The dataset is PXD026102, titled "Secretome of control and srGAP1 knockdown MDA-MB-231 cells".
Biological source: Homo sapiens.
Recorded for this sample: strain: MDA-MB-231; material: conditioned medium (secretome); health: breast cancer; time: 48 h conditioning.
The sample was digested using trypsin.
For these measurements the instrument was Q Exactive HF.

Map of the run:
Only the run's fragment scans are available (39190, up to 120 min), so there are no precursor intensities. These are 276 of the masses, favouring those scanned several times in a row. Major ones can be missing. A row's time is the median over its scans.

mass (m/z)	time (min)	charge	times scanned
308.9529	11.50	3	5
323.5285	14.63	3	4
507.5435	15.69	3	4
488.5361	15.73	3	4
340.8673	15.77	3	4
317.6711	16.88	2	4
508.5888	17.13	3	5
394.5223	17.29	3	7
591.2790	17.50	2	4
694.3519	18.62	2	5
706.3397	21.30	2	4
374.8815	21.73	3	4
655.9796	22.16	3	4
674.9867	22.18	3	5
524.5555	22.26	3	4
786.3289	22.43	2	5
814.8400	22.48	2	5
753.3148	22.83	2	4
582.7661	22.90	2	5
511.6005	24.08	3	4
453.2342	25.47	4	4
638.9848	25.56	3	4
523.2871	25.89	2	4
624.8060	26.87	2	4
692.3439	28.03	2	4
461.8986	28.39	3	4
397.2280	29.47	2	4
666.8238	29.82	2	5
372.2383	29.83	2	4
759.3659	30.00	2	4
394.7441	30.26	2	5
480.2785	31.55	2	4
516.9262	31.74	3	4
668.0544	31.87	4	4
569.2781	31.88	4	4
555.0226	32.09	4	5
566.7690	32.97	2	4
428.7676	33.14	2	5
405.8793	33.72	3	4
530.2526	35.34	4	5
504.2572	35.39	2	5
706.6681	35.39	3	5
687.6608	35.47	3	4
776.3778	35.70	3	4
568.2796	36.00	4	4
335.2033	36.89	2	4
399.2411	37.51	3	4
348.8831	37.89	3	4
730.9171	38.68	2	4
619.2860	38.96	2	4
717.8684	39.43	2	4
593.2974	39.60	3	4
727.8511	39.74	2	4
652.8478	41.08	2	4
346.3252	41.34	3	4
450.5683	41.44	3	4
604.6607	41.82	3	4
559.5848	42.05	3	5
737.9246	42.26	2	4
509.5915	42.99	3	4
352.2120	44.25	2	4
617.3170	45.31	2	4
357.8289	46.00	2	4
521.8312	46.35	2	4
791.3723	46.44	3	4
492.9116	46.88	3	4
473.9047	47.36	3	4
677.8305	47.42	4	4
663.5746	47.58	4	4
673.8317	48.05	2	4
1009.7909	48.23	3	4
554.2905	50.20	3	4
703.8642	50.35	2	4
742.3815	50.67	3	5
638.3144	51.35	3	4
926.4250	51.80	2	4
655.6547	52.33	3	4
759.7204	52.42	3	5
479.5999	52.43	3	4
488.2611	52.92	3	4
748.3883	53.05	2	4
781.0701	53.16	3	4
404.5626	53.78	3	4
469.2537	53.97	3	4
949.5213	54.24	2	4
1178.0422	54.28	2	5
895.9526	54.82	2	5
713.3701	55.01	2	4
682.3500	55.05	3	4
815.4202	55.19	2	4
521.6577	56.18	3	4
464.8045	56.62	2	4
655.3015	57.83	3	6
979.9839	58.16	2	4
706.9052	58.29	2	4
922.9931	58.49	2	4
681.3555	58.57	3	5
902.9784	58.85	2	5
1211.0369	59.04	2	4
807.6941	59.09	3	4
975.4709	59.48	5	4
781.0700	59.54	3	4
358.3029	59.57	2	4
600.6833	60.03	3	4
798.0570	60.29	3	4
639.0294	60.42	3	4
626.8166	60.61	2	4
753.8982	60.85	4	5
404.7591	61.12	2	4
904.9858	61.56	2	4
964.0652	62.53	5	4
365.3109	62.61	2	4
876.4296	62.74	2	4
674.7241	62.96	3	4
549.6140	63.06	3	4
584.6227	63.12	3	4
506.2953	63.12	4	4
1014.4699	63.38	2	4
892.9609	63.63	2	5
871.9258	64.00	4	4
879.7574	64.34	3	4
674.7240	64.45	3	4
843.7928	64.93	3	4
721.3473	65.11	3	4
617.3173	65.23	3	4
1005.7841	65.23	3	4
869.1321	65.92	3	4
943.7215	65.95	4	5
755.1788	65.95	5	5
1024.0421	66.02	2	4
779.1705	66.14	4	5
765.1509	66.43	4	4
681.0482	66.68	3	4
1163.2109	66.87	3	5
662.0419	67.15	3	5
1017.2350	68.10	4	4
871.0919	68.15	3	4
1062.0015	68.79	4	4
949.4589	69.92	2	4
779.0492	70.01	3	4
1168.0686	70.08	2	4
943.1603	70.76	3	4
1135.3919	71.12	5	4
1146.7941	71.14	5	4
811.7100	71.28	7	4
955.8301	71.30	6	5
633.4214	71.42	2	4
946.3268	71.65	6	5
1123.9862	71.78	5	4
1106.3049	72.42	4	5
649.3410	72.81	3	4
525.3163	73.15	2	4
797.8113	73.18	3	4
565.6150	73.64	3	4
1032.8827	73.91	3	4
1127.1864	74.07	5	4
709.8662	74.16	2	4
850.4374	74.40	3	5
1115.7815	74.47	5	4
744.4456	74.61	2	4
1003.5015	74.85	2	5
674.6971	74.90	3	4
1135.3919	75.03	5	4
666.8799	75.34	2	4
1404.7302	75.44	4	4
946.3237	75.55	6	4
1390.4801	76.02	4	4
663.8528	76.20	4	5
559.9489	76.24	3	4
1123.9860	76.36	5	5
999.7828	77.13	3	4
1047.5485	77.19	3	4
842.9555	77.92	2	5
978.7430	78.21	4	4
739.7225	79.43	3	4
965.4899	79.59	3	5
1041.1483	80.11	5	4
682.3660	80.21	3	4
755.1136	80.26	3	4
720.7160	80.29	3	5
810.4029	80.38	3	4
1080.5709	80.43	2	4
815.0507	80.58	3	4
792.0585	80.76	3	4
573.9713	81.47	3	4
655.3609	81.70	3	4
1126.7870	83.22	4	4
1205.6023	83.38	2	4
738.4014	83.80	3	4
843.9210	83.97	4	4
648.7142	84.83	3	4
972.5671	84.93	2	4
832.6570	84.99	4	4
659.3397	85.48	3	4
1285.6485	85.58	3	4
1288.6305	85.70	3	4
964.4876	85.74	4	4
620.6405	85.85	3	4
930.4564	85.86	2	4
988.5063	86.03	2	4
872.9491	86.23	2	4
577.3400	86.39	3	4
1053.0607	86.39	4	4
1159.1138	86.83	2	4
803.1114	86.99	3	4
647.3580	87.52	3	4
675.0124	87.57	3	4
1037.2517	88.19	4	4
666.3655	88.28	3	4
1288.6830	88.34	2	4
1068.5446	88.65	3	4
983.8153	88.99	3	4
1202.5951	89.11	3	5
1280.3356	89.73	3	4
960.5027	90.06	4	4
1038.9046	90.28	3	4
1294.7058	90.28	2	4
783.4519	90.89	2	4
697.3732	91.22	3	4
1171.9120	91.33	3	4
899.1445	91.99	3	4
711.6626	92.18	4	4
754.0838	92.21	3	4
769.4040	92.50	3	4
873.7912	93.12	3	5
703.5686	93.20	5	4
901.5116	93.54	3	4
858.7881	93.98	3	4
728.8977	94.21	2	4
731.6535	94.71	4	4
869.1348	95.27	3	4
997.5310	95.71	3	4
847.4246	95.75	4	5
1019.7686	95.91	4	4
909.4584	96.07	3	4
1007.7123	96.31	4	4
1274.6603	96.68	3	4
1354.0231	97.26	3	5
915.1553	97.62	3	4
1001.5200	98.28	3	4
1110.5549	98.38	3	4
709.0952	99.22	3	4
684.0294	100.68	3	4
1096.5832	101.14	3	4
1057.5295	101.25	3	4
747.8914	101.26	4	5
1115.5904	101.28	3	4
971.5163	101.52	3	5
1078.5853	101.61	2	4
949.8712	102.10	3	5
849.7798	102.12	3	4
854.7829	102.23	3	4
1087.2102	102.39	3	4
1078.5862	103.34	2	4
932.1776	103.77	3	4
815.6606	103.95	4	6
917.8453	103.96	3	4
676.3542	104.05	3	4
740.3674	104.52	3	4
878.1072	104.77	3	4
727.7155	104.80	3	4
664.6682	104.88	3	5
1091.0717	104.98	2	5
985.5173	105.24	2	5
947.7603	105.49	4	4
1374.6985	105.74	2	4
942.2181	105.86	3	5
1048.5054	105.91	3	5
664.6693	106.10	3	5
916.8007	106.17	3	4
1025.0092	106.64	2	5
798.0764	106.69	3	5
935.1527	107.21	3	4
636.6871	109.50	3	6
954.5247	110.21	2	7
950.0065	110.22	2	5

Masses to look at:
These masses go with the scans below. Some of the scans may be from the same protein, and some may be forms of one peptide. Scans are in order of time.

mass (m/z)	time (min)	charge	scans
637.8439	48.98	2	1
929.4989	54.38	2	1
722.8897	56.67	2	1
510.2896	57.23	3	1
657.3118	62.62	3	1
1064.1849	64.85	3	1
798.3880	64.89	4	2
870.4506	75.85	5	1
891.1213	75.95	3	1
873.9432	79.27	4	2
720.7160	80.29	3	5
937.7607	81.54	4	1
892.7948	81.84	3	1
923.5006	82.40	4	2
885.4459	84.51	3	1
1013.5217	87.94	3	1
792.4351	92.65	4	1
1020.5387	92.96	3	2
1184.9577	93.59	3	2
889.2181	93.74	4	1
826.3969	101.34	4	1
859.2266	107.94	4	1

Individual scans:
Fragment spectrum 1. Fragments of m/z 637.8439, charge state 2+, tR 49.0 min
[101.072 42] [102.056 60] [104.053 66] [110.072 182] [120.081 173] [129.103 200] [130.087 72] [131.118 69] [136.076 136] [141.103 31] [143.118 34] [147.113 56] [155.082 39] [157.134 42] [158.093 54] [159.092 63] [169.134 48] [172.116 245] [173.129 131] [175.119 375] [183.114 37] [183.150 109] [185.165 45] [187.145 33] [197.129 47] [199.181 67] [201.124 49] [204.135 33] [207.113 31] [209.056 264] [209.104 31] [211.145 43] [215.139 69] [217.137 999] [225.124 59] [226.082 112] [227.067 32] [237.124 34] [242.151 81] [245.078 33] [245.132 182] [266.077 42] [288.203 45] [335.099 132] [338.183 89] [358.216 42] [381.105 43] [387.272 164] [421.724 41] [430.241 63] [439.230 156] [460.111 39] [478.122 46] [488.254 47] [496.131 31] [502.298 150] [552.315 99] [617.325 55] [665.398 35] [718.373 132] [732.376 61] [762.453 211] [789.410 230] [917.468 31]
What each peak is: 175.119 is y_1 | 288.203 is y_2 | 387.272 is y_3 | 502.298 is y_4 | 617.325 is y_5 | 718.373 is y_6 | 789.410 is y_7 | 917.468 is y_8 | 245.132 is b_2 | 358.216 is b_3 | 158.093 is y_1-NH3 | 217.137 is a_2 | 101.072 is immonium Q | 104.053 is immonium M
Peptide: MLLQATDDVLR
Posterior probability: 99%
Other candidates: none in contention
From: Pentraxin-related protein PTX3 (PTX3, P26022)

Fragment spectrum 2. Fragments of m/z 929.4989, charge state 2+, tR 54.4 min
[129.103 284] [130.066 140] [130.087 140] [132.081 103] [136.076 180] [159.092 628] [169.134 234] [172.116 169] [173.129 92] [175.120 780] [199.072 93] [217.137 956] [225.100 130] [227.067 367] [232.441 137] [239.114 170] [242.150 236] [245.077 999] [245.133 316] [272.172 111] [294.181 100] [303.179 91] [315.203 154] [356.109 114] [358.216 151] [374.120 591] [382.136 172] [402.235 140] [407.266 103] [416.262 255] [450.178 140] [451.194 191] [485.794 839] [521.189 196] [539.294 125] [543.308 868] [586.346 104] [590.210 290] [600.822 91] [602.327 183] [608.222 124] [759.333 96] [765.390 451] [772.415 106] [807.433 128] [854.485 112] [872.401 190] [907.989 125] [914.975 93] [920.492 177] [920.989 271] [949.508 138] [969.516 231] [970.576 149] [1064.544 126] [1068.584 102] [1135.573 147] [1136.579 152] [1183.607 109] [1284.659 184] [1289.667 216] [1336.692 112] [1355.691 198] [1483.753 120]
Against scan 1, the neutral mass is about 583.31 Da heavier. The peaks in common include scan 1's b_2, b_3 and y_1. Shifted by that mass: that scan's y_3 to 970.576 (y_8 here).
What each peak is: 175.120 is y_1 | 303.179 is y_2 | 416.262 is y_3 | 602.327 is y_5 | 970.576 is y_8 | 485.794 is y_8++ | 543.308 is y_9++ | 600.822 is y_10++ | 807.433 is y_14++ | 245.133 is b_2 | 358.216 is b_3 | 854.485 is y_7-NH3 | 1068.584 is y_9-NH3 | 1183.607 is y_10-NH3 | 1284.659 is y_11-NH3 | 1355.691 is y_12-NH3 | 1483.753 is y_13-NH3 | 217.137 is a_2 | 920.492 is precursor-H2O++ | 920.989 is precursor-NH3++ | 242.150 is int. LQ
Peptide: MLLQATDDVLRGELQR
Posterior probability: 99%
Other candidates: none in contention
From: Pentraxin-related protein PTX3 (PTX3, P26022)

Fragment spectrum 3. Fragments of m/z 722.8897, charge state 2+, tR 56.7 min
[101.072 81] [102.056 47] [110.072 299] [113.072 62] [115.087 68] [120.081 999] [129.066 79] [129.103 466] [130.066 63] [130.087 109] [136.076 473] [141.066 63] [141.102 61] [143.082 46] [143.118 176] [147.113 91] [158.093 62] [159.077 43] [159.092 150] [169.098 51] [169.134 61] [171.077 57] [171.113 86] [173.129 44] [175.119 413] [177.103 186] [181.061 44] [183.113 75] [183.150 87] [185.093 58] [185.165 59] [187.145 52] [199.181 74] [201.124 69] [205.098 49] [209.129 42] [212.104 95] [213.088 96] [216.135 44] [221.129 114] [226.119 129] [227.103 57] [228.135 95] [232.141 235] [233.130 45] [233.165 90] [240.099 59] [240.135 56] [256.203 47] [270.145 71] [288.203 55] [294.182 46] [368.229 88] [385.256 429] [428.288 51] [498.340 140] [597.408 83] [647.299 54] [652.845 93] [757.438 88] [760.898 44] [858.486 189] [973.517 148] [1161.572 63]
What each peak is: 175.119 is y_1 | 288.203 is y_2 | 385.256 is y_3 | 498.340 is y_4 | 597.408 is y_5 | 757.438 is y_6 | 858.486 is y_7 | 973.517 is y_8 | 1161.572 is y_10 | 171.113 is b_2 | 158.093 is y_1-NH3 | 368.229 is y_3-NH3 | 143.118 is a_2 | 256.203 is a_3 | 228.135 is int. GIG
Peptide: LGIGMDTC(cam)VIPLR
Posterior probability: 99%
Other candidates: none in contention
From: Selenide, water dikinase 1 (SEPHS1, P49903)

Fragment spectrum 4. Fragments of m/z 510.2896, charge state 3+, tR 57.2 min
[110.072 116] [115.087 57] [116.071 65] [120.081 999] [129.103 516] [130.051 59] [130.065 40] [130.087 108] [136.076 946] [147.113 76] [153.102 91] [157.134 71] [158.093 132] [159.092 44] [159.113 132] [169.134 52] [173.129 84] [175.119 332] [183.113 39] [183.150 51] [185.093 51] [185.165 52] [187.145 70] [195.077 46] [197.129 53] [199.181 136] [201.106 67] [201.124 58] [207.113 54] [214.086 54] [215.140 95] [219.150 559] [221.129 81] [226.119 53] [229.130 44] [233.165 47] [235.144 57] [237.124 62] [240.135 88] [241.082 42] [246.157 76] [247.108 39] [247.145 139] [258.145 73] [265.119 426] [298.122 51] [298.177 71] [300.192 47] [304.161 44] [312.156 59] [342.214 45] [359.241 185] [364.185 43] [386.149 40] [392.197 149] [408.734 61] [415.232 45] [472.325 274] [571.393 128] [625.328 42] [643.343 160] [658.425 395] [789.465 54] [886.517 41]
What each peak is: 175.119 is y_1 | 246.157 is y_2 | 359.241 is y_3 | 472.325 is y_4 | 571.393 is y_5 | 658.425 is y_6 | 789.465 is y_7 | 886.517 is y_8 | 415.232 is b_4 | 643.343 is b_6 | 158.093 is y_1-NH3 | 229.130 is y_2-NH3 | 342.214 is y_3-NH3 | 625.328 is b_6-H2O | 300.192 is int. SVL
Peptide: TKNALDPMSVLLAR
Posterior probability: 99%
Other candidates: none in contention
From: Lysosomal Pro-X carboxypeptidase (PRCP, P42785)

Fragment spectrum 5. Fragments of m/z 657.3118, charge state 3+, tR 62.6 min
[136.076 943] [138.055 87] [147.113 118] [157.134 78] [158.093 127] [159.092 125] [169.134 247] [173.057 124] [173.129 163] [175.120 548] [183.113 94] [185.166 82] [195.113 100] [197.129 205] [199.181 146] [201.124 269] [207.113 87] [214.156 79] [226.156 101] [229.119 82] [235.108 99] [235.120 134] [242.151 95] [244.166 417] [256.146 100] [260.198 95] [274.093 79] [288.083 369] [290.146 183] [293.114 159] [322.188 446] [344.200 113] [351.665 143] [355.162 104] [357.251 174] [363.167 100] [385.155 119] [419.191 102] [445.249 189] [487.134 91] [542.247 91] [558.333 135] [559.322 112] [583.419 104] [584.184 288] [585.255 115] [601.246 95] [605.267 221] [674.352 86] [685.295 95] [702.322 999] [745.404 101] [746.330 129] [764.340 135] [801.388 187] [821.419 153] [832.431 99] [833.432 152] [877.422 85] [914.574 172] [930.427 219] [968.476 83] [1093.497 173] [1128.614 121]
What each peak is: 175.120 is y_1 | 290.146 is y_2 | 419.191 is y_3 | 605.267 is y_4 | 702.322 is y_5 | 351.665 is y_5++ | 801.388 is y_6 | 930.427 is y_7 | 1093.497 is y_8 | 242.151 is b_2 | 764.340 is b_6 | 877.422 is b_7 | 158.093 is y_1-NH3 | 685.295 is y_5-NH3 | 385.155 is b_3-NH3 | 746.330 is b_6-H2O | 214.156 is a_2 | 169.134 is int. VP-CO | 197.129 is int. VP | 201.124 is int. EV-CO | 207.113 is int. SF-CO | 229.119 is int. EV | 235.108 is int. SF | 293.114 is int. YE | 363.167 is int. SFQ | 136.076 is immonium Y | 159.092 is immonium W
Peptide: QLC(cam)SFQIYEVPWEDR
Posterior probability: 99%
Other candidates: none in contention
From: Cystatin-SA (CST2, P09228)

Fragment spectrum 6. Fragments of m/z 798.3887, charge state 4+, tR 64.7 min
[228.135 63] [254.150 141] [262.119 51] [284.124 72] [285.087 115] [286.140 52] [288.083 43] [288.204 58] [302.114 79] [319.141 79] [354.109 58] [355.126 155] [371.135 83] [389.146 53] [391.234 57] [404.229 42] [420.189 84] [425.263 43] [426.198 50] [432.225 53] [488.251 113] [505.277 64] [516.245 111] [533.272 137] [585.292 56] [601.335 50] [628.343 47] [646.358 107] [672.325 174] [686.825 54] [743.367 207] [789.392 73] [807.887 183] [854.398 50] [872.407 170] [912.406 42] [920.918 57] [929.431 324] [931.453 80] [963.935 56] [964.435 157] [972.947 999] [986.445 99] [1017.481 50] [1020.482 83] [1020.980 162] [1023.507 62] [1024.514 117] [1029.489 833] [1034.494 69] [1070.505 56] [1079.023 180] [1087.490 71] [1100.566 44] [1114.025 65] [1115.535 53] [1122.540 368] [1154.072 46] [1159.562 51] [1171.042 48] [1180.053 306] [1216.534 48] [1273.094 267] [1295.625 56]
What each peak is: 288.204 is y_2 | 425.263 is y_3 | 585.292 is y_4 | 672.325 is y_5 | 872.407 is y_7 | 929.431 is y_8 | 986.445 is y_9 | 1087.490 is y_10 | 1216.534 is y_11 | 686.825 is y_12++ | 743.367 is y_13++ | 807.887 is y_14++ | 972.947 is y_17++ | 1029.489 is y_18++ | 1079.023 is y_19++ | 1122.540 is y_20++ | 1180.053 is y_21++ | 1273.094 is y_22++ | 533.272 is b_5 | 646.358 is b_6 | 1034.494 is b_9 | 854.398 is y_7-H2O | 912.406 is y_8-NH3 | 920.918 is y_16-NH3++ | 963.935 is y_17-H2O++ | 964.435 is y_17-NH3++ | 1020.482 is y_18-H2O++ | 1020.980 is y_18-NH3++ | 1070.505 is y_19-NH3++ | 1114.025 is y_20-NH3++ | 1171.042 is y_21-H2O++ | 254.150 is b_3-H2O | 516.245 is b_5-NH3 | 628.343 is b_6-H2O | 505.277 is a_5 | 228.135 is int. NI | 262.119 is int. FN | 302.114 is int. WD | 319.141 is int. GFN | 371.135 is int. WDS-H2O | 389.146 is int. WDS | 420.189 is int. TGFN | 432.225 is int. GFNI
Peptide: LTGFNIWDSVLSNEEIRETGGAESC(cam)HIR
Posterior probability: 99%
Other candidates: none in contention
From: Pentraxin-related protein PTX3 (PTX3, P26022)

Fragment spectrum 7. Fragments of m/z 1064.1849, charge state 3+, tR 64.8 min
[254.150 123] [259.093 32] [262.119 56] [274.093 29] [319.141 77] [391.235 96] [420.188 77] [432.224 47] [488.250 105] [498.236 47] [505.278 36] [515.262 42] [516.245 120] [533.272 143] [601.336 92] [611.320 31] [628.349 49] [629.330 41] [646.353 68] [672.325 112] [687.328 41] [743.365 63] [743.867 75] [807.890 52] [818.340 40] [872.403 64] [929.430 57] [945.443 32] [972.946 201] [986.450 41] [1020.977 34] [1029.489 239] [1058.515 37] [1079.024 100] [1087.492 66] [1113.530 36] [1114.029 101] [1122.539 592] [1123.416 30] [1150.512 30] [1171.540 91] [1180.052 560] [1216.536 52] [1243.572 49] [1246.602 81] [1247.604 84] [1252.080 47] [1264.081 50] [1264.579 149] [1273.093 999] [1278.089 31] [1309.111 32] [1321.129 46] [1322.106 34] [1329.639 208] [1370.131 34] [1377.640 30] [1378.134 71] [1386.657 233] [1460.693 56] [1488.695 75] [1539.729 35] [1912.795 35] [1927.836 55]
Same neutral mass as scan 6, in a different charge state and at about the same time. Recurring here: scan 6's y_13++, y_14++, y_17++, y_18++, y_19++, y_20++, y_21++ and y_22++.
What each peak is: 672.325 is y_5 | 872.403 is y_7 | 929.430 is y_8 | 986.450 is y_9 | 1087.492 is y_10 | 1216.536 is y_11 | 743.365 is y_13++ | 807.890 is y_14++ | 972.946 is y_17++ | 1029.489 is y_18++ | 1079.024 is y_19++ | 1122.539 is y_20++ | 1180.052 is y_21++ | 1273.093 is y_22++ | 1329.639 is y_23++ | 1386.657 is y_24++ | 1488.695 is y_26++ | 533.272 is b_5 | 646.353 is b_6 | 1020.977 is y_18-NH3++ | 1113.530 is y_20-H2O++ | 1114.029 is y_20-NH3++ | 1171.540 is y_21-NH3++ | 1264.081 is y_22-H2O++ | 1264.579 is y_22-NH3++ | 1321.129 is y_23-NH3++ | 1377.640 is y_24-H2O++ | 1378.134 is y_24-NH3++ | 254.150 is b_3-H2O | 515.262 is b_5-H2O | 516.245 is b_5-NH3 | 628.349 is b_6-H2O | 629.330 is b_6-NH3 | 505.278 is a_5 | 1058.515 is precursor-NH3+++ | 259.093 is int. EE | 262.119 is int. FN | 319.141 is int. GFN | 420.188 is int. TGFN | 432.224 is int. GFNI | 743.867 is y_13++ iso1
Peptide: LTGFNIWDSVLSNEEIRETGGAESC(cam)HIR
Posterior probability: 99%
Other candidates: none in contention
From: Pentraxin-related protein PTX3 (PTX3, P26022)

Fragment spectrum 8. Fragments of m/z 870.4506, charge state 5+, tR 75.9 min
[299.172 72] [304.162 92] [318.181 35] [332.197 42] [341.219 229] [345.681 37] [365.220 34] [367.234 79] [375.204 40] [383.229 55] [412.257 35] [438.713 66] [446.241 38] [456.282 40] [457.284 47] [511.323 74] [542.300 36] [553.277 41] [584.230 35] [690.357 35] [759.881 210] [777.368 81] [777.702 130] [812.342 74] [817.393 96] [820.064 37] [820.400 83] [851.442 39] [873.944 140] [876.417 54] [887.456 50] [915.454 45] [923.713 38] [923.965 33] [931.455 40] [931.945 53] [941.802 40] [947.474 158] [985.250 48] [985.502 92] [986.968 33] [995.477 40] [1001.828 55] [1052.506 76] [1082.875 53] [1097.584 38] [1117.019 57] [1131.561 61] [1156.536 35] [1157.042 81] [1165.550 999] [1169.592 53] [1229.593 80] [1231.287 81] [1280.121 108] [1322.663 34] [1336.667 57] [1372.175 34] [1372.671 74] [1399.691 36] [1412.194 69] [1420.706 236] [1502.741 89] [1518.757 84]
What each peak is: 304.162 is y_2 | 690.357 is y_5 | 345.681 is y_5++ | 876.417 is y_7 | 438.713 is y_7++ | 1518.757 is y_12 | 759.881 is y_12++ | 817.393 is y_13++ | 873.944 is y_14++ | 931.455 is y_15++ | 995.477 is y_16++ | 1052.506 is y_17++ | 1117.019 is y_18++ | 1165.550 is y_19++ | 777.368 is y_19+++ | 1229.593 is y_20++ | 820.064 is y_20+++ | 1280.121 is y_21++ | 1336.667 is y_22++ | 1372.175 is y_23++ | 1420.706 is y_24++ | 947.474 is y_24+++ | 1001.828 is y_25+++ | 1131.561 is y_28+++ | 341.219 is b_3 | 412.257 is b_4 | 986.968 is y_16-NH3++ | 1156.536 is y_19-H2O++ | 1157.042 is y_19-NH3++ | 1412.194 is y_24-NH3++ | 542.300 is b_5-NH3 | 299.172 is int. NLA | 318.181 is int. AFV | 332.197 is int. LAF | 375.204 is int. NLF | 383.229 is int. PALT | 446.241 is int. NLAF | 511.323 is int. PALTK | 553.277 is int. FNKY | 584.230 is int. PENQD | 777.702 is y_19+++ iso1 | 820.400 is y_20+++ iso1 | 1372.671 is y_23++ iso1
Peptide: LNLAFVANLFNKYPALTKPENQDIDWTLLEGETREER
Posterior probability: 99%
Other candidates: none in contention
From: Plastin-3 (PLS3, P13797)

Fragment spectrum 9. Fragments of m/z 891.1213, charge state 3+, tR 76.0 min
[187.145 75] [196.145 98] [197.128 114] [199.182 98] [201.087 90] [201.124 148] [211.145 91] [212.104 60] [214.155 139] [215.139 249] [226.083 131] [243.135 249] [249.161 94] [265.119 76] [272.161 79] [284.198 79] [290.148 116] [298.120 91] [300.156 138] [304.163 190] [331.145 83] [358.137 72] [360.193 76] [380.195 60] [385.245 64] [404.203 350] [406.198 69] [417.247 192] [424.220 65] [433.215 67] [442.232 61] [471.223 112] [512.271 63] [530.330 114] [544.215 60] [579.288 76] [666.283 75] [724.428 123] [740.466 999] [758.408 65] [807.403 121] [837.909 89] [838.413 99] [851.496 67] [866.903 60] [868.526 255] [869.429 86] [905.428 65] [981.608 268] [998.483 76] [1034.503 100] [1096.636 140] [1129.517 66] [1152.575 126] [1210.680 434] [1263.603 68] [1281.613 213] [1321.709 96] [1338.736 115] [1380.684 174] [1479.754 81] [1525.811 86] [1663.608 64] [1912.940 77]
What each peak is: 304.163 is y_2 | 417.247 is y_3 | 530.330 is y_4 | 740.466 is y_6 | 868.526 is y_7 | 981.608 is y_8 | 1096.636 is y_9 | 1210.680 is y_10 | 1338.736 is y_11 | 442.232 is b_4 | 851.496 is y_7-NH3 | 1321.709 is y_11-NH3 | 424.220 is b_4-H2O | 869.429 is b_9-H2O | 998.483 is b_10-H2O | 1129.517 is b_11-H2O | 214.155 is a_2 | 201.087 is int. AE | 201.124 is int. SI | 211.145 is int. PL | 215.139 is int. IE-CO | 243.135 is int. IE | 358.137 is int. QND | 471.223 is int. QNDL | 544.215 is int. WQND
Peptide: QIAEGTSISEMWQNDLQPLLIER
Posterior probability: 90%
Other candidates: none in contention
From: Glutaminyl-peptide cyclotransferase (QPCT, Q16769)

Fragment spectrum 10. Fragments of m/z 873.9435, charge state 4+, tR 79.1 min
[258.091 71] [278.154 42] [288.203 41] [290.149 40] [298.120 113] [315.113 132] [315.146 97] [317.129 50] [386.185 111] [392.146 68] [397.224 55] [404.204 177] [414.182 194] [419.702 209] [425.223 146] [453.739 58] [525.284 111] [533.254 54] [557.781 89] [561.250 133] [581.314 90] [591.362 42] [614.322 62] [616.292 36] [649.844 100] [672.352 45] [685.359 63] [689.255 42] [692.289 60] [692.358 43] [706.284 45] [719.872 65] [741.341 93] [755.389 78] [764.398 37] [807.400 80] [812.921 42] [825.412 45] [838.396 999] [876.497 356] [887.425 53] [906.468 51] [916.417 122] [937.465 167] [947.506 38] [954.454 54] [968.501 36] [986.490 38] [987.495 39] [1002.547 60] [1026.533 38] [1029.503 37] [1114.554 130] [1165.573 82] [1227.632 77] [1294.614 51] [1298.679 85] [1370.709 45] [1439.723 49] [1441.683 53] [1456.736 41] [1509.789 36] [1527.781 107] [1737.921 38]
What each peak is: 278.154 is y_2 | 425.223 is y_3 | 581.314 is y_5 | 741.341 is y_6 | 838.396 is y_7 | 419.702 is y_7++ | 937.465 is y_8 | 1165.573 is y_10 | 1294.614 is y_11 | 1441.683 is y_12 | 887.425 is b_7 | 986.490 is b_8 | 1114.554 is b_10 | 557.781 is b_10++ | 1227.632 is b_11 | 614.322 is b_11++ | 1298.679 is b_12 | 649.844 is b_12++ | 685.359 is b_13++ | 1456.736 is b_14 | 1527.781 is b_15 | 764.398 is b_15++ | 812.921 is b_16++ | 1737.921 is b_17 | 1026.533 is b_19++ | 1439.723 is b_14-NH3 | 719.872 is b_14-H2O++ | 1509.789 is b_15-H2O | 755.389 is b_15-H2O++ | 258.091 is int. PC(cam) | 315.113 is int. PC(cam)G | 315.146 is int. WQ | 317.129 is int. C(cam)GV | 392.146 is int. FED | 397.224 is int. PIW | 414.182 is int. VPC(cam)G | 525.284 is int. PIWQ | 561.250 is int. PC(cam)GVF | 672.352 is int. PIWQF | 692.289 is int. PC(cam)GVFM | 987.495 is b_8 iso1
Peptide: MKYPHMVVGALAASAPIWQFEDLVPC(cam)GVFMK
Posterior probability: 99%
Other candidates: none in contention
From: Lysosomal Pro-X carboxypeptidase (PRCP, P42785)

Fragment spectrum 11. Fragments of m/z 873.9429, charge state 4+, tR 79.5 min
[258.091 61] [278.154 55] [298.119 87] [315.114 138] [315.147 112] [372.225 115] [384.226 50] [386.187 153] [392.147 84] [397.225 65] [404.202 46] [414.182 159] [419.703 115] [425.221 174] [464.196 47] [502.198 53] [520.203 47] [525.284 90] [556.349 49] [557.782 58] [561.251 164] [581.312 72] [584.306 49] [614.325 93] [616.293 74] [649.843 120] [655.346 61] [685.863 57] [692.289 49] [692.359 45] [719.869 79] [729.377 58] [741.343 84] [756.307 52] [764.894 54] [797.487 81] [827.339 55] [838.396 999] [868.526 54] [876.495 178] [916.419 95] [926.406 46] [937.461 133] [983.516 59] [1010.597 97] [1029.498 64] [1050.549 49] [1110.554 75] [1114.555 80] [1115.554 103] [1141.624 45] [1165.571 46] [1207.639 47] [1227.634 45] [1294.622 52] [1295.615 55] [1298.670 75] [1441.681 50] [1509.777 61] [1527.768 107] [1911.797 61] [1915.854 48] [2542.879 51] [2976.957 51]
The same precursor as scan 10 and at about the same time. Shared peaks include that scan's y_5, y_6, y_7, y_7++, y_8, y_10, y_11 and y_12.
What each peak is: 278.154 is y_2 | 425.221 is y_3 | 581.312 is y_5 | 741.343 is y_6 | 838.396 is y_7 | 419.703 is y_7++ | 937.461 is y_8 | 1050.549 is y_9 | 1165.571 is y_10 | 1294.622 is y_11 | 1441.681 is y_12 | 1114.555 is b_10 | 557.782 is b_10++ | 1227.634 is b_11 | 614.325 is b_11++ | 1298.670 is b_12 | 649.843 is b_12++ | 1527.768 is b_15 | 719.869 is b_14-H2O++ | 1509.777 is b_15-H2O | 258.091 is int. PC(cam) | 315.114 is int. PC(cam)G | 315.147 is int. WQ | 392.147 is int. FED | 397.225 is int. PIW | 414.182 is int. VPC(cam)G | 464.196 is int. C(cam)GVF | 520.203 is int. QFED | 525.284 is int. PIWQ | 561.251 is int. PC(cam)GVF | 692.289 is int. PC(cam)GVFM | 1115.554 is b_10 iso1 | 1295.615 is y_11 iso1
Peptide: MKYPHMVVGALAASAPIWQFEDLVPC(cam)GVFMK
Posterior probability: 90%
Other candidates: none in contention
From: Lysosomal Pro-X carboxypeptidase (PRCP, P42785)

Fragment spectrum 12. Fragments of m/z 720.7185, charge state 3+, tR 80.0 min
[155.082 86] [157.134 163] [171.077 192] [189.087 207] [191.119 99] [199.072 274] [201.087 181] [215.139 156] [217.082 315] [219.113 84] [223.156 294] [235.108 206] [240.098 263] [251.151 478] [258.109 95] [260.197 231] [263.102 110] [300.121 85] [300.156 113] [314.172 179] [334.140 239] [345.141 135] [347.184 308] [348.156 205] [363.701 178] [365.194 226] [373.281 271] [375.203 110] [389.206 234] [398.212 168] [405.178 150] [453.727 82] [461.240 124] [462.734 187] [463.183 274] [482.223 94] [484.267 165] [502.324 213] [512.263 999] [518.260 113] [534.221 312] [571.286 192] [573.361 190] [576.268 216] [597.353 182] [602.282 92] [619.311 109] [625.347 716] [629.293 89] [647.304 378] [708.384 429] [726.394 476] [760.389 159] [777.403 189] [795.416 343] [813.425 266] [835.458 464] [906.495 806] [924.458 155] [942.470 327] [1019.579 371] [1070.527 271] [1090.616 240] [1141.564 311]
What each peak is: 260.197 is y_2 | 373.281 is y_3 | 502.324 is y_4 | 573.361 is y_5 | 835.458 is y_7 | 906.495 is y_8 | 1019.579 is y_9 | 1090.616 is y_10 | 251.151 is b_2 | 365.194 is b_3 | 512.263 is b_4 | 625.347 is b_5 | 726.394 is b_6 | 363.701 is b_6++ | 813.425 is b_7 | 942.470 is b_8 | 1070.527 is b_9 | 1141.564 is b_10 | 571.286 is b_10++ | 347.184 is b_3-H2O | 708.384 is b_6-H2O | 795.416 is b_7-H2O | 398.212 is b_7-H2O++ | 924.458 is b_8-H2O | 462.734 is b_8-H2O++ | 619.311 is b_11-NH3++ | 223.156 is a_2 | 484.267 is a_4 | 597.353 is a_5 | 171.077 is int. TS-H2O | 189.087 is int. TS | 191.119 is int. FA-CO | 199.072 is int. SE-H2O | 201.087 is int. AE | 215.139 is int. LT | 217.082 is int. SE | 219.113 is int. FA | 235.108 is int. DF-CO | 240.098 is int. EQ-H2O | 258.109 is int. EQ | 263.102 is int. DF | 300.156 is int. LAD | 314.172 is int. AEL | 334.140 is int. ADF | 345.141 is int. SEQ | 348.156 is int. FAE | 375.203 is int. LNF | 405.178 is int. ADFA | 461.240 is int. FAEL | 463.183 is int. DFAE
Peptide: HLNFLTSEQALADFAELIK
Posterior probability: 99%
Other candidates: none in contention
From: Lysosomal Pro-X carboxypeptidase (PRCP, P42785)

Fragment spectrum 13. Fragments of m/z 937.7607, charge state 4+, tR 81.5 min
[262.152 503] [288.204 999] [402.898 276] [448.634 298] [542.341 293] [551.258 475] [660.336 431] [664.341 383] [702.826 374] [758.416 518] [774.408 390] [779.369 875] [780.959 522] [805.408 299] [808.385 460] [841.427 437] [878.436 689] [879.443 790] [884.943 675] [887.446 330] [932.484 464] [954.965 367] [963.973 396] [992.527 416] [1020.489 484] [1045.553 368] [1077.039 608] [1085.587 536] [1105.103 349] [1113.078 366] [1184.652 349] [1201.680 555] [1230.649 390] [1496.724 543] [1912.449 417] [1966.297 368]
What each peak is: 288.204 is y_2 | 660.336 is y_6 | 887.446 is y_8 | 1085.587 is y_10 | 1496.724 is y_13 | 805.408 is y_14++ | 1020.489 is y_19++ | 1077.039 is y_20++ | 1184.652 is b_10 | 992.527 is b_27+++ | 954.965 is y_18-NH3++
Peptide: KLTPFIIQENLNLALNSASAIGC(cam)H(cam)VVNIGAEDLR
Posterior probability: 40%
Other candidates: none in contention
From: Plastin-3 (PLS3, P13797), if the peptide is right

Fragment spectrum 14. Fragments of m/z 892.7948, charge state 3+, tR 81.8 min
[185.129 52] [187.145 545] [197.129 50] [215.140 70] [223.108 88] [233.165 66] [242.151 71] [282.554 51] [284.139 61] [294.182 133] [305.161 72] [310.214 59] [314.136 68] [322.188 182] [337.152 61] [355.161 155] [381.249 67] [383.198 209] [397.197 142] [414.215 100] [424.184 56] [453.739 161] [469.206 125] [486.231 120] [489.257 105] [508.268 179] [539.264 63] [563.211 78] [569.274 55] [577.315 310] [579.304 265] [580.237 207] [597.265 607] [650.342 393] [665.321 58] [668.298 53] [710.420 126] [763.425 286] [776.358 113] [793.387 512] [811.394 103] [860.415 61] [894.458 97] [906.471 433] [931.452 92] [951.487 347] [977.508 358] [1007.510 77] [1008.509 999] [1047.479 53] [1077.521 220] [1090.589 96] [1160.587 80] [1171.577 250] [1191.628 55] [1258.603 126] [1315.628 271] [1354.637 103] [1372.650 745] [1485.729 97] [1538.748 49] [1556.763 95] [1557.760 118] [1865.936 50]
What each peak is: 322.188 is y_2 | 508.268 is y_3 | 579.304 is y_4 | 650.342 is y_5 | 763.425 is y_6 | 894.458 is y_7 | 951.487 is y_8 | 1008.509 is y_9 | 1171.577 is y_10 | 1258.603 is y_11 | 1315.628 is y_12 | 1372.650 is y_13 | 1485.729 is y_14 | 1556.763 is y_15 | 215.140 is b_2 | 811.394 is b_8 | 1007.510 is b_10 | 1191.628 is b_12 | 305.161 is y_2-NH3 | 1354.637 is y_13-H2O | 1538.748 is y_15-H2O | 197.129 is b_2-H2O | 294.182 is b_3-H2O | 665.321 is b_7-H2O | 793.387 is b_8-H2O | 187.145 is a_2 | 185.129 is int. IA | 242.151 is int. AIG | 310.214 is int. PVI | 355.161 is int. PGAE | 381.249 is int. PVIA | 469.206 is int. ENQP | 597.265 is int. PGAENQ | 1557.760 is y_15 iso1
Peptide: TIPGAENQPVIAIGGSYGGMLAAWFR
Posterior probability: 99%
Other candidates: none in contention
From: Lysosomal Pro-X carboxypeptidase (PRCP, P42785)

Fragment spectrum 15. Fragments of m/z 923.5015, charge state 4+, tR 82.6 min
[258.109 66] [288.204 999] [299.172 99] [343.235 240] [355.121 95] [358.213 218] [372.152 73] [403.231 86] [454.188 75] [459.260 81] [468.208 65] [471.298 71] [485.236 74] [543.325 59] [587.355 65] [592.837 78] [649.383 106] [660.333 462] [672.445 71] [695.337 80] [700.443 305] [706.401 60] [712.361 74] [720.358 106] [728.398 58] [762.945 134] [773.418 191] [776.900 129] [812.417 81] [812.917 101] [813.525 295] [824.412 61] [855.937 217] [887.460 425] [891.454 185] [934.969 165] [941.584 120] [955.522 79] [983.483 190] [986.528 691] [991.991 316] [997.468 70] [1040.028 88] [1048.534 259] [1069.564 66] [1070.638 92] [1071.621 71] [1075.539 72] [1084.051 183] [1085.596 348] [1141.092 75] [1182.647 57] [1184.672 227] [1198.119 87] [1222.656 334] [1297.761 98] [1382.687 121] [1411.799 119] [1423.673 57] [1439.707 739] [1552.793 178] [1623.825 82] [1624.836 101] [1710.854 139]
What each peak is: 288.204 is y_2 | 403.231 is y_3 | 660.333 is y_6 | 773.418 is y_7 | 887.460 is y_8 | 986.528 is y_9 | 1085.596 is y_10 | 1222.656 is y_11 | 1382.687 is y_12 | 1439.707 is y_13 | 720.358 is y_13++ | 1552.793 is y_14 | 776.900 is y_14++ | 1623.825 is y_15 | 812.417 is y_15++ | 1710.854 is y_16 | 855.937 is y_16++ | 891.454 is y_17++ | 934.969 is y_18++ | 991.991 is y_19++ | 1048.534 is y_20++ | 1084.051 is y_21++ | 343.235 is b_3 | 587.355 is b_5 | 700.443 is b_6 | 813.525 is b_7 | 941.584 is b_8 | 471.298 is b_8++ | 1184.672 is b_10 | 592.837 is b_10++ | 1297.761 is b_11 | 649.383 is b_11++ | 1411.799 is b_12 | 706.401 is b_12++ | 762.945 is b_13++ | 983.483 is y_19-NH3++ | 1040.028 is y_20-NH3++ | 1075.539 is y_21-NH3++ | 672.445 is a_6 | 258.109 is int. QE | 299.172 is int. NLA | 355.121 is int. GC(cam)H | 358.213 is int. PFI | 372.152 is int. QEN | 454.188 is int. GC(cam)HV | 459.260 is int. LTPF | 485.236 is int. IQEN | 728.398 is int. PFIIQE | 812.917 is y_15++ iso1 | 1624.836 is y_15 iso1
Peptide: KLTPFIIQENLNLALNSASAIGC(cam)HVVNIGAEDLR
Posterior probability: 99%
Other candidates: none in contention
From: Plastin-3 (PLS3, P13797)

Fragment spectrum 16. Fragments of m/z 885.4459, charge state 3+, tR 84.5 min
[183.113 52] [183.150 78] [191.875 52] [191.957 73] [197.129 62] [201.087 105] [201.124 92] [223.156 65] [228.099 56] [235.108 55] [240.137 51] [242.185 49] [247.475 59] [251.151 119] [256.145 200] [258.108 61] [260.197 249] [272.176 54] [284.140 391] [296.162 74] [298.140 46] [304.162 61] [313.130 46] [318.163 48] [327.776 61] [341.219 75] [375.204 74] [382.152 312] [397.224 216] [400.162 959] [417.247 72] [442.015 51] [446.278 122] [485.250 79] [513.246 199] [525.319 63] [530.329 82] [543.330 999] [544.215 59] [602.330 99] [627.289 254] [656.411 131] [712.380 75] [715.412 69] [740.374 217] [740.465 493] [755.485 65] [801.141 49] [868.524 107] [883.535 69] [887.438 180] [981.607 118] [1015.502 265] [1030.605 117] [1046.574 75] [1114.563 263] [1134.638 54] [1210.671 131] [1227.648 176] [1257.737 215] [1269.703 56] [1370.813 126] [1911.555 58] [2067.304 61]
Against scan 9, this peptide measures about 17.03 Da lighter. The peaks in common include that scan's y_2, y_3, y_4, y_6, y_7, y_8 and y_10.
What each peak is: 304.162 is y_2 | 417.247 is y_3 | 530.329 is y_4 | 740.465 is y_6 | 868.524 is y_7 | 981.607 is y_8 | 1210.671 is y_10 | 296.162 is b_3 | 197.129 is a_2
Peptide: (pyro)-QIAEGTSISEMWQNDLQPLLIER
Posterior probability: 90%
Other candidates: none in contention
From: Glutaminyl-peptide cyclotransferase (QPCT, Q16769)
Probable co-eluting peptide: DFHINLFQVLPWLK (2+, m/z 885.49): 260.197 is y_2 | 400.162 is b_3 | 446.278 is y_3 | 513.246 is b_4 | 543.330 is y_4 | 627.289 is b_5 | 656.411 is y_5 | 740.374 is b_6 | 755.485 is y_6 | 883.535 is y_7 | 887.438 is b_7 | 1015.502 is b_8 | 1030.605 is y_8 | 1114.563 is b_9 | 1227.648 is b_10 | 1257.737 is y_10 | 1370.813 is y_11

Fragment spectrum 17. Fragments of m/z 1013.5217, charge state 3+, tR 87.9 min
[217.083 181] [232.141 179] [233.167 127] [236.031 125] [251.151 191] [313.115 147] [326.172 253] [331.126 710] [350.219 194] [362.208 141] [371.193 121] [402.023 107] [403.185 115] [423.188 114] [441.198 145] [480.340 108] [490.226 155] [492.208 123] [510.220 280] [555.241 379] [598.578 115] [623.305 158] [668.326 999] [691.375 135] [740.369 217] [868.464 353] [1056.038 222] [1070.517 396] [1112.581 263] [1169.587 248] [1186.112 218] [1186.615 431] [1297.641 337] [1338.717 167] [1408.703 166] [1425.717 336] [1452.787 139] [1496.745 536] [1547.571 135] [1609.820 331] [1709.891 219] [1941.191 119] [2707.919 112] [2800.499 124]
What each peak is: 232.141 is y_2 | 490.226 is y_4 | 740.369 is y_6 | 868.464 is y_7 | 1070.517 is y_9 | 1169.587 is y_10 | 1297.641 is y_11 | 1425.717 is y_12 | 1496.745 is y_13 | 1609.820 is y_14 | 1056.038 is y_19++ | 1112.581 is y_20++ | 1186.112 is y_21++ | 326.172 is b_3 | 441.198 is b_4 | 555.241 is b_5 | 668.326 is b_6 | 423.188 is b_4-H2O | 217.083 is int. TD | 251.151 is int. HL | 313.115 is int. TDN-H2O | 331.126 is int. TDN | 362.208 is int. FLT | 403.185 is int. TTAE | 1186.615 is y_21++ iso1
Peptide: (pyro)-QITDNIFLTTAEVIAQQVSDKHLEEGR
Posterior probability: 99%
Other candidates: none in contention
From: NADP-dependent malic enzyme (ME1, P48163)

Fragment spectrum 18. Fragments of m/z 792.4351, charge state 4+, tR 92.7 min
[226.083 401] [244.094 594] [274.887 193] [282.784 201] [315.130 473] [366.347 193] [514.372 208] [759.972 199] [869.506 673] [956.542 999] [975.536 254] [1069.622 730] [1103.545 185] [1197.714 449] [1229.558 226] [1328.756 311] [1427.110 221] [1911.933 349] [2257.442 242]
What each peak is: 514.372 is y_4 | 869.506 is y_7 | 956.542 is y_8 | 1069.622 is y_9 | 1197.714 is y_10 | 1328.756 is y_11 | 244.094 is b_2 | 315.130 is b_3 | 226.083 is b_2-H2O
Peptide: NEALAALLRDGETLEELMKLSPEELLLR
Posterior probability: 90%
Other candidates: none in contention
From: Plastin-3 (PLS3, P13797)

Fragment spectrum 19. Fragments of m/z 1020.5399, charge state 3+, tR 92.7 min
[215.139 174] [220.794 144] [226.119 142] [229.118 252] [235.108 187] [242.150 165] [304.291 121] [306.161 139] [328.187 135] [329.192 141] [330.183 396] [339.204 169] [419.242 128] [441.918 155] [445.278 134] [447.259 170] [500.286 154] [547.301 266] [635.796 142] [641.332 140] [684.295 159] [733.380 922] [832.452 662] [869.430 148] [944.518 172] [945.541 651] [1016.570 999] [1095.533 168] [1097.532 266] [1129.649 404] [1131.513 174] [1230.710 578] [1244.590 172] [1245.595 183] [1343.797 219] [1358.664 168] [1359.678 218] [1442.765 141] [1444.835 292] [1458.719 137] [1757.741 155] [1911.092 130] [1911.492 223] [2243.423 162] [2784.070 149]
What each peak is: 306.161 is y_2 | 419.242 is y_3 | 547.301 is y_4 | 733.380 is y_5 | 832.452 is y_6 | 945.541 is y_7 | 1016.570 is y_8 | 1129.649 is y_9 | 1230.710 is y_10 | 1343.797 is y_11 | 1444.835 is y_12 | 235.108 is b_2 | 447.259 is b_4 | 330.183 is b_3-H2O | 215.139 is int. TL | 229.118 is int. DL | 242.150 is int. QL
Peptide: FSLVGIGGQDLNDGNQTLTLALVWQLMR
Posterior probability: 90%
Other candidates: none in contention
From: Plastin-3 (PLS3, P13797)

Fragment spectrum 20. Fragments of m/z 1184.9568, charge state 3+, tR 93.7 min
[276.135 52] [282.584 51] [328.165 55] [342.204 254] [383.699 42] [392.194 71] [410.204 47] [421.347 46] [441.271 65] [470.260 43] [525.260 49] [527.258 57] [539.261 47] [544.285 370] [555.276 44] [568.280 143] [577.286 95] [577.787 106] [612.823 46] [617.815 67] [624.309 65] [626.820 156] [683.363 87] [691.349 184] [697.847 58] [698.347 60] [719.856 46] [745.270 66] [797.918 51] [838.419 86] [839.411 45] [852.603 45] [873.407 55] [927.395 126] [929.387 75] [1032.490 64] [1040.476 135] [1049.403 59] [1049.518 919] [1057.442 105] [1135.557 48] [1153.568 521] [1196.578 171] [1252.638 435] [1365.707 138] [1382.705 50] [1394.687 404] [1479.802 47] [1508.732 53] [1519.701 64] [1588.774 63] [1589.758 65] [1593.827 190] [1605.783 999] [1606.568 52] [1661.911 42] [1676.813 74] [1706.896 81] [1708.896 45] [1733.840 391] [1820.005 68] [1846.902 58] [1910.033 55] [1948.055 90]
What each peak is: 544.285 is y_5 | 691.349 is y_6 | 838.419 is y_7 | 1049.518 is y_9 | 525.260 is y_9++ | 1196.578 is y_10 | 1394.687 is y_12 | 697.847 is y_12++ | 1508.732 is y_13 | 1605.783 is y_14 | 1676.813 is y_15 | 1733.840 is y_16 | 1846.902 is y_17 | 624.309 is b_6 | 927.395 is b_9 | 1040.476 is b_10 | 1153.568 is b_11 | 577.286 is b_11++ | 1252.638 is b_12 | 626.820 is b_12++ | 1365.707 is b_13 | 683.363 is b_13++ | 1593.827 is b_15 | 1706.896 is b_16 | 1820.005 is b_17 | 1948.055 is b_19 | 527.258 is y_5-NH3 | 1032.490 is y_9-NH3 | 1588.774 is y_14-NH3 | 1135.557 is b_11-H2O | 568.280 is b_11-H2O++ | 617.815 is b_12-H2O++ | 342.204 is int. DLL | 392.194 is int. FFP | 410.204 is int. PNPT | 441.271 is int. DLLV | 577.787 is b_11++ iso1 | 698.347 is y_12++ iso1
Peptide: GTSQLHGMDLLVLLDLIGAPNPTFPNFFPNSAR
Posterior probability: 99%
Other candidates: none in contention
From: Glutaminyl-peptide cyclotransferase (QPCT, Q16769)

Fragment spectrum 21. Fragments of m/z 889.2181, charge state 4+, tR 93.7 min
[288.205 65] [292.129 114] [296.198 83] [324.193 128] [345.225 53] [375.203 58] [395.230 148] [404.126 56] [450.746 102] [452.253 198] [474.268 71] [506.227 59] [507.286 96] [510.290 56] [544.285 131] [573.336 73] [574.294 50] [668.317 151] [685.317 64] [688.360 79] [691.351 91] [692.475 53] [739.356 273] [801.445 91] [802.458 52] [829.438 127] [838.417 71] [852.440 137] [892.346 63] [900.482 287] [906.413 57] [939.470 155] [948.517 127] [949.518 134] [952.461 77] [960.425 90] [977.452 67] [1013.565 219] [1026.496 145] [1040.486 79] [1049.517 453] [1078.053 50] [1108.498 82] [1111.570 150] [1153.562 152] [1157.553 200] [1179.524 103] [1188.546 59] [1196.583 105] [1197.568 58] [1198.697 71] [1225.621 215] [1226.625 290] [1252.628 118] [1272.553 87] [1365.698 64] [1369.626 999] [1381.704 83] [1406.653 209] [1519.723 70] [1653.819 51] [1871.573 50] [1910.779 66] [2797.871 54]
What each peak is: 544.285 is y_5 | 691.351 is y_6 | 838.417 is y_7 | 952.461 is y_8 | 1049.517 is y_9 | 1196.583 is y_10 | 1040.486 is b_10 | 1153.562 is b_11 | 1252.628 is b_12 | 1365.698 is b_13
Peptide: GTSQLHGMDLLVLLDLIGAPNPTFPNFFPNSAR as its M+1 isotope
Posterior probability: 85%
Other candidates: none in contention
From: Glutaminyl-peptide cyclotransferase (QPCT, Q16769)

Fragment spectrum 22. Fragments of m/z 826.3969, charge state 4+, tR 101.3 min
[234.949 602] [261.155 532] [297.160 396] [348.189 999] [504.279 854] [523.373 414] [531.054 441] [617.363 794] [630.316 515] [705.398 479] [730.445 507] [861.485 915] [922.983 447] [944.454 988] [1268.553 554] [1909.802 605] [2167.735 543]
What each peak is: 261.155 is y_2 | 348.189 is y_3 | 504.279 is y_5 | 617.363 is y_6 | 730.445 is y_7 | 861.485 is y_8 | 944.454 is b_9
Peptide: IAC(cam)ANVLSDLYAMGVTEC(cam)DNMLMLLGVSNK
Posterior probability: 60%
Other candidates: none in contention
From: Selenide, water dikinase 1 (SEPHS1, P49903), if the peptide is right

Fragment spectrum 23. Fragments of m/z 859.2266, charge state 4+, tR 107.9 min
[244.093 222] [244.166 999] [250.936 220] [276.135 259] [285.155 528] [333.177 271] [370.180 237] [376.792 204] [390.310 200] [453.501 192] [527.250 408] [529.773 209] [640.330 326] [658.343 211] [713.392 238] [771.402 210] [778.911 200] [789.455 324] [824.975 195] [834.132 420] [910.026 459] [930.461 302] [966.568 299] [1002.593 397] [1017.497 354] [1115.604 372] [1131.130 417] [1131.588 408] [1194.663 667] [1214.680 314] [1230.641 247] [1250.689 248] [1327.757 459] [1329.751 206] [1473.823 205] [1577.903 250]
What each peak is: 244.166 is y_2 | 1115.604 is y_10 | 1214.680 is y_11 | 1327.757 is y_12 | 1577.903 is y_14 | 789.455 is y_14++ | 824.975 is y_15++ | 910.026 is y_17++ | 966.568 is y_18++ | 1194.663 is y_24++ | 658.343 is b_6 | 527.250 is b_5-H2O | 640.330 is b_6-H2O | 244.093 is int. DQ | 276.135 is int. FQ
Peptide: LSDQTILFQGAGEAALGIAHLIVMALEKEGLPK
Posterior probability: 90%
Other candidates: none in contention
From: NADP-dependent malic enzyme (ME1, P48163)

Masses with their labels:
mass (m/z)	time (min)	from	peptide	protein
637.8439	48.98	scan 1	MLLQATDDVLR	PTX3
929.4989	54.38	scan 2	MLLQATDDVLRGELQR	PTX3
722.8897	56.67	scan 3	LGIGMDTC(cam)VIPLR	SEPHS1
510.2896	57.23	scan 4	TKNALDPMSVLLAR	PRCP
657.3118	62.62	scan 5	QLC(cam)SFQIYEVPWEDR	CST2
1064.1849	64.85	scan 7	LTGFNIWDSVLSNEEIRETGGAESC(cam)HIR	PTX3
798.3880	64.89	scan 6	LTGFNIWDSVLSNEEIRETGGAESC(cam)HIR	PTX3
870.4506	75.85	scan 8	LNLAFVANLFNKYPALTKPENQDIDWTLLEGETREER	PLS3
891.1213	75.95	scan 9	QIAEGTSISEMWQNDLQPLLIER	QPCT
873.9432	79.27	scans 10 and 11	MKYPHMVVGALAASAPIWQFEDLVPC(cam)GVFMK	PRCP
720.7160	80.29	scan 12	HLNFLTSEQALADFAELIK	PRCP
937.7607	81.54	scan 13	KLTPFIIQENLNLALNSASAIGC(cam)H(cam)VVNIGAEDLR (only a guess)	PLS3, if the peptide is right
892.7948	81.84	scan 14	TIPGAENQPVIAIGGSYGGMLAAWFR	PRCP
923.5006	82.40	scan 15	KLTPFIIQENLNLALNSASAIGC(cam)HVVNIGAEDLR	PLS3
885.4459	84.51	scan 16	(pyro)-QIAEGTSISEMWQNDLQPLLIER	QPCT
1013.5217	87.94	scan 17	(pyro)-QITDNIFLTTAEVIAQQVSDKHLEEGR	ME1
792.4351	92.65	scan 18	NEALAALLRDGETLEELMKLSPEELLLR	PLS3
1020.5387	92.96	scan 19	FSLVGIGGQDLNDGNQTLTLALVWQLMR	PLS3
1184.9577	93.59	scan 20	GTSQLHGMDLLVLLDLIGAPNPTFPNFFPNSAR	QPCT
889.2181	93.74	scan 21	GTSQLHGMDLLVLLDLIGAPNPTFPNFFPNSAR as its M+1 isotope	QPCT
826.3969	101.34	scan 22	IAC(cam)ANVLSDLYAMGVTEC(cam)DNMLMLLGVSNK (uncertain)	SEPHS1, if the peptide is right
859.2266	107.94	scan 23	LSDQTILFQGAGEAALGIAHLIVMALEKEGLPK	ME1

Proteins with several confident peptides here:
- Scans 1, 2, 6 and 7: 3 peptides of Pentraxin-related protein PTX3 (PTX3, P26022). These scans cover residues 72-87 and 333-360 of its 381 residues.
- Scans 4, 10, 11, 12 and 14: 4 peptides of Lysosomal Pro-X carboxypeptidase (PRCP, P42785). These scans cover residues 141-159, 164-220 and 461-474 of its 496 residues.
- Scans 8, 15, 18 and 19: 4 peptides of Plastin-3 (PLS3, P13797). These scans cover residues 187-220, 248-275, 365-401 and 476-503 of its 630 residues. Scan 13 may belong here too.
- Scans 9, 16, 20 and 21: 2 peptides of Glutaminyl-peptide cyclotransferase (QPCT, Q16769). These scans cover residues 55-77 and 234-266 of its 361 residues.
- Scans 17 and 23: 2 peptides of NADP-dependent malic enzyme (ME1, P48163). These scans cover residues 292-324 and 472-498 of its 572 residues.